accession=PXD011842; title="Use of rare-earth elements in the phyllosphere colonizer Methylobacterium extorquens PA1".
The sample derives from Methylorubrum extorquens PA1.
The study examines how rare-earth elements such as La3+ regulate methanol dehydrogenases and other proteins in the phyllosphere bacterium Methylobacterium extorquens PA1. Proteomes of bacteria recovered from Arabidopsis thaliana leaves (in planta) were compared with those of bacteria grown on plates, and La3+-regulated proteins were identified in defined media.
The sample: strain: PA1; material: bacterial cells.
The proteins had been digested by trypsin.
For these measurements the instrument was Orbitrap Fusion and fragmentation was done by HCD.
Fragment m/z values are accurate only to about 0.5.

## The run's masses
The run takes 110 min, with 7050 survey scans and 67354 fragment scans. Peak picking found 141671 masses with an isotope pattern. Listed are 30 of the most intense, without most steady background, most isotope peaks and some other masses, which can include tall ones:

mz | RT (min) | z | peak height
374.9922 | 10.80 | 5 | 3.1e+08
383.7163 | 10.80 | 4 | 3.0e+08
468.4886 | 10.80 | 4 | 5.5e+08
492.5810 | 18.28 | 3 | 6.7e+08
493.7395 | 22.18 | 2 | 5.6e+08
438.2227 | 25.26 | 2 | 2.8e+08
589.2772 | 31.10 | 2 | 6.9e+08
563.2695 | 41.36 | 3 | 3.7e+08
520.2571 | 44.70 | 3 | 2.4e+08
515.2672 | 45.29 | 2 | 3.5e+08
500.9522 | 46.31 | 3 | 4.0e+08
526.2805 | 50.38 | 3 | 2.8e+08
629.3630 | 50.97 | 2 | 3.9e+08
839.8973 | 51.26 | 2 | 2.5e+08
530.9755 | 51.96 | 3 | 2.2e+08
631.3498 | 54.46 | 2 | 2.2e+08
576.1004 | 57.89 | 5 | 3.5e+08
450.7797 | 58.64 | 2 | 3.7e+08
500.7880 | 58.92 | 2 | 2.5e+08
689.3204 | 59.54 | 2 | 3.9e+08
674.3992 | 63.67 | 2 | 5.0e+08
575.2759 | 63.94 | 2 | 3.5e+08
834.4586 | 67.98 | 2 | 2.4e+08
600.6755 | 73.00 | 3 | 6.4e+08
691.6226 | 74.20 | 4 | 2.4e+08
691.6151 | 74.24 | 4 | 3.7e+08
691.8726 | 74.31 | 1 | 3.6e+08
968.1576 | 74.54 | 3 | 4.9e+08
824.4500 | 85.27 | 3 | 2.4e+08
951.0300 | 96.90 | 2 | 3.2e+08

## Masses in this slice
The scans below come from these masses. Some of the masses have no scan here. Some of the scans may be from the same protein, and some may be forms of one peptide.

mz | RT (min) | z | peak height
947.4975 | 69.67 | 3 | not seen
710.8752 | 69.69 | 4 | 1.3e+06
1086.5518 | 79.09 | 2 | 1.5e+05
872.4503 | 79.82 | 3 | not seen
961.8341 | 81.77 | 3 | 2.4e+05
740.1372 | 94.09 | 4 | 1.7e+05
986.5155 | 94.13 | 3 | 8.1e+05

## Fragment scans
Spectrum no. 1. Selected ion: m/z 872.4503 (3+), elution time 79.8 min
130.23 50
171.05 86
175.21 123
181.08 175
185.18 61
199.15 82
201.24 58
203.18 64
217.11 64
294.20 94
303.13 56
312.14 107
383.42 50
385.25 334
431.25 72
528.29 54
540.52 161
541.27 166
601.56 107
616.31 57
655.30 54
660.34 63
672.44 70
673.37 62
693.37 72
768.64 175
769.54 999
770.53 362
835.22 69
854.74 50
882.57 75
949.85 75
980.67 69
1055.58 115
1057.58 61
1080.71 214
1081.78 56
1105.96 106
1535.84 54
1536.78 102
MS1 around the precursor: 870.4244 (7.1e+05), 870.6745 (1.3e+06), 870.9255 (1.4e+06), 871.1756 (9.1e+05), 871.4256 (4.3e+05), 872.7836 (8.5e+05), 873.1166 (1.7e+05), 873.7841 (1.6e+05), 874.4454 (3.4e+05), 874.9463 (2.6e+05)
Leading candidate: TTLDDLALHPDDEVPTLPAAVQQR
Certainty: fairly confident, 90%
Protein: RNA polymerase sigma factor (KEC54_27850, A0AAX3WHX2, Methylorubrum extorquens)
Assignments:
175.21	y1
185.18	b2-H2O
203.18	b2
303.13	y2
385.25	y7(2+)
528.29	b5-H2O
541.27	y10(2+)
601.56	y5
672.44	y6
768.64	b14(2+)
769.54	y7
770.53	y7 M+1
882.57	y8
980.67	b9
1080.71	y10
1081.78	y10 M+1
1535.84	b14

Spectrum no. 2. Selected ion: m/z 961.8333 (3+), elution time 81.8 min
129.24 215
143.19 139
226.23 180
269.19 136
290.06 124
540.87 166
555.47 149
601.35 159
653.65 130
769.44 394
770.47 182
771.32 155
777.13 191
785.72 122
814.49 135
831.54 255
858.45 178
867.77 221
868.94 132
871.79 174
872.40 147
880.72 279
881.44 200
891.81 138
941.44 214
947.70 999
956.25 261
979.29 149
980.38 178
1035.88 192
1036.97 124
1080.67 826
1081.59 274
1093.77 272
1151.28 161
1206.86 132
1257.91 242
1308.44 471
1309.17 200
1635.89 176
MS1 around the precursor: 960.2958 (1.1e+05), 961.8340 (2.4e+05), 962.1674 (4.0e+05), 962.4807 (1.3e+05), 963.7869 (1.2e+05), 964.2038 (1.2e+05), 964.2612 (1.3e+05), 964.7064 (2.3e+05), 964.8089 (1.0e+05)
Leading candidate: (carb)-PKTTLDDLALHPDDEVPTLPAAVQQR
Certainty: doubtful, 30%
Protein: RNA polymerase sigma factor (KEC54_27850, A0AAX3WHX2, Methylorubrum extorquens), if the peptide is right
Assignments:
269.19	b2
540.87	y10(2+)
601.35	y5
769.44	y7
770.47	y7 M+1
785.72	b22(3+)
814.49	b7
956.25	parent-H2O(3+)
979.29	y18(2+)
1035.88	y19(2+)
1080.67	y10
1081.59	y10 M+1
1257.91	y23(2+)
1308.44	y24(2+)
1635.89	y15

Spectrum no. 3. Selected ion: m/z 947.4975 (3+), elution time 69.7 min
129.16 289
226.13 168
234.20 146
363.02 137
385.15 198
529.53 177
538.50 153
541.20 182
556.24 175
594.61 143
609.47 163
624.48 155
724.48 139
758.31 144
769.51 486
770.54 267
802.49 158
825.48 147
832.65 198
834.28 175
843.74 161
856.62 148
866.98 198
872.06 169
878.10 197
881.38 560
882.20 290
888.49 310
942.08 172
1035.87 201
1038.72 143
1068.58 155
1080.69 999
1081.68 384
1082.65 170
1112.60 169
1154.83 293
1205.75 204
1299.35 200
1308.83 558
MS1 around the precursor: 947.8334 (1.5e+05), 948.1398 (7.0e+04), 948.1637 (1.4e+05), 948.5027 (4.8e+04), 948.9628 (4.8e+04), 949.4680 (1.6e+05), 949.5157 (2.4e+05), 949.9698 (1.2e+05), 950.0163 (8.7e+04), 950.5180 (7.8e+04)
Against scan 1, this peptide measures about 225.14 Da heavier. The peaks in common include scan 1's y7 and y10. Moved by the same mass, divided by the ion's charge: that scan's b9 to 1205.75 (b11 here), b14(2+) to 881.38 (b16(2+) here).
Leading candidate: PKTTLDDLALHPDDEVPTLPAAVQQR
Certainty: fairly confident, 90%
Protein: RNA polymerase sigma factor (KEC54_27850, A0AAX3WHX2, Methylorubrum extorquens)
Assignments:
226.13	b2
769.51	y7
770.54	y7 M+1
872.06	b16-H2O(2+)
878.10	y16-H2O(2+)
881.38	b16(2+)
1035.87	y19(2+)
1068.58	b10
1080.69	y10
1081.68	y10 M+1
1205.75	b11
1299.35	y24-H2O(2+)
1308.83	y12

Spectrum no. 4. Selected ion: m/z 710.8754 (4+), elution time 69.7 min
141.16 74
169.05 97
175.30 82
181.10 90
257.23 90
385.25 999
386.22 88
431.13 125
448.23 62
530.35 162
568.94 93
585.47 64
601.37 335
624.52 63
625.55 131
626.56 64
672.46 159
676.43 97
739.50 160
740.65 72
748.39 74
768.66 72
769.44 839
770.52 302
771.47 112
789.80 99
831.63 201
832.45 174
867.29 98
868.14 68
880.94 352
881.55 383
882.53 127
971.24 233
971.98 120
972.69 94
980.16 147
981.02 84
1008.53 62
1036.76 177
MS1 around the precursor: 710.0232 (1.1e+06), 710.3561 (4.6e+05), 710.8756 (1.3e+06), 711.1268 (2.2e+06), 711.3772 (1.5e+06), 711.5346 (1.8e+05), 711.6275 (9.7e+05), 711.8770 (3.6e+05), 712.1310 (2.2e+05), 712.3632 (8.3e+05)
Against scan 1, this peptide measures about 225.14 Da heavier. The peaks in common include that scan's y5, y6, y7, y7(2+) and y8. Moved by the same mass, divided by the ion's charge: scan 1's b14(2+) to 880.94 (b16(2+) here).
Leading candidate: PKTTLDDLALHPDDEVPTLPAAVQQR
Certainty: fairly confident, 90%
Protein: RNA polymerase sigma factor (KEC54_27850, A0AAX3WHX2, Methylorubrum extorquens)
Assignments:
385.25	y7(2+)
431.13	y3
530.35	y4
601.37	y5
672.46	y6
769.44	y7
770.52	y7 M+1
831.63	b15(2+)
880.94	b16(2+)
882.53	y8
971.24	b18-H2O(2+)
980.16	b18(2+)
1036.76	b19(2+)

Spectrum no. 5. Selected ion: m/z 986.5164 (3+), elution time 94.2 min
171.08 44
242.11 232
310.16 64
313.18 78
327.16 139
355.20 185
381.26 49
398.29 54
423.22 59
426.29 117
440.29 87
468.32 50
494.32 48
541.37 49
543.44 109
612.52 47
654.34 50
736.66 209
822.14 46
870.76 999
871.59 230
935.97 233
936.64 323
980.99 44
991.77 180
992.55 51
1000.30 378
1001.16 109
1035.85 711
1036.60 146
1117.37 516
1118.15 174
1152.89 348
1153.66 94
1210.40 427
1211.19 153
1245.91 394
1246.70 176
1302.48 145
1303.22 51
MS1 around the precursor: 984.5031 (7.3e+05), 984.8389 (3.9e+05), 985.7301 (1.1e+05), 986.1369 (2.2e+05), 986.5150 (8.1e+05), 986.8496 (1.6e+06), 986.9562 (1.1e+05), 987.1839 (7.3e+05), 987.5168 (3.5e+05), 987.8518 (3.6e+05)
Leading candidate: LGALLADAYAQMPGNPGVEAGRFDALLAR
Certainty: confident, 99%
Protein: RNA polymerase sigma factor (KEC54_27850, A0AAX3WHX2, Methylorubrum extorquens)
Assignments:
171.08	b2
242.11	b3
327.16	a4
355.20	b4
440.29	a5
468.32	b5
543.44	y5
654.34	b7
736.66	y14(2+)
822.14	y16(2+)
870.76	y17(2+) or b18(2+)
935.97	y18(2+)
1000.30	y19(2+)
1035.85	y20(2+)
1117.37	y21(2+)
1152.89	y22(2+)
1210.40	y23(2+)
1245.91	y24(2+)
1302.48	y25(2+)

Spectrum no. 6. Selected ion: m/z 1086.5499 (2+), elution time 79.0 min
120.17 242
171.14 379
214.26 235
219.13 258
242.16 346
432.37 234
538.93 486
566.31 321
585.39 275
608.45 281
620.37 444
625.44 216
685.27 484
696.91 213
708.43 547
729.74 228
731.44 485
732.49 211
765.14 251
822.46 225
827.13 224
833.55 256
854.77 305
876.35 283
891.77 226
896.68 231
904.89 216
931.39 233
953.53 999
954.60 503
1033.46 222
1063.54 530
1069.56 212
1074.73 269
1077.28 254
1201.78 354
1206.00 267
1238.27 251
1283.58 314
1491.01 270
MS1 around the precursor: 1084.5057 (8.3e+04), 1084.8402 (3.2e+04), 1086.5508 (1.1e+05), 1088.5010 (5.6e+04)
Leading candidate: LGALLADAYAQMPGNPGVEAGR as its M+1 isotope
Certainty: fairly confident, 85%
Protein: RNA polymerase sigma factor (KEC54_27850, A0AAX3WHX2, Methylorubrum extorquens)
Assignments:
171.14	b2
214.26	a3 or y2-H2O
242.16	b3
432.37	y4
685.27	y7
931.39	a10
953.53	y10
954.60	y10 M+1
1069.56	b11-H2O
1077.28	parent-H2O(2+)
1283.58	y13

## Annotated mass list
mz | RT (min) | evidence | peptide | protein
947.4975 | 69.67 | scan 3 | PKTTLDDLALHPDDEVPTLPAAVQQR | RNA polymerase sigma factor (A0AAX3WHX2)
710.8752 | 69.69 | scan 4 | PKTTLDDLALHPDDEVPTLPAAVQQR | RNA polymerase sigma factor (A0AAX3WHX2)
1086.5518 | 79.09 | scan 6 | LGALLADAYAQMPGNPGVEAGR as its M+1 isotope | RNA polymerase sigma factor (A0AAX3WHX2)
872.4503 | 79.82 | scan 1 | TTLDDLALHPDDEVPTLPAAVQQR | RNA polymerase sigma factor (A0AAX3WHX2)
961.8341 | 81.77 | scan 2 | (carb)-PKTTLDDLALHPDDEVPTLPAAVQQR (only a guess) | RNA polymerase sigma factor (A0AAX3WHX2), if the peptide is right
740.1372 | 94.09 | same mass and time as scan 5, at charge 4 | LGALLADAYAQMPGNPGVEAGRFDALLAR | RNA polymerase sigma factor (A0AAX3WHX2)
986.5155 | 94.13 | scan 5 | LGALLADAYAQMPGNPGVEAGRFDALLAR | RNA polymerase sigma factor (A0AAX3WHX2)

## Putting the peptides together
- Scans 1, 3, 4, 5 and 6: 4 peptides of RNA polymerase sigma factor (KEC54_27850, A0AAX3WHX2, Methylorubrum extorquens). These scans cover residues 2-56 of its 248 residues. Scan 2 may belong here too.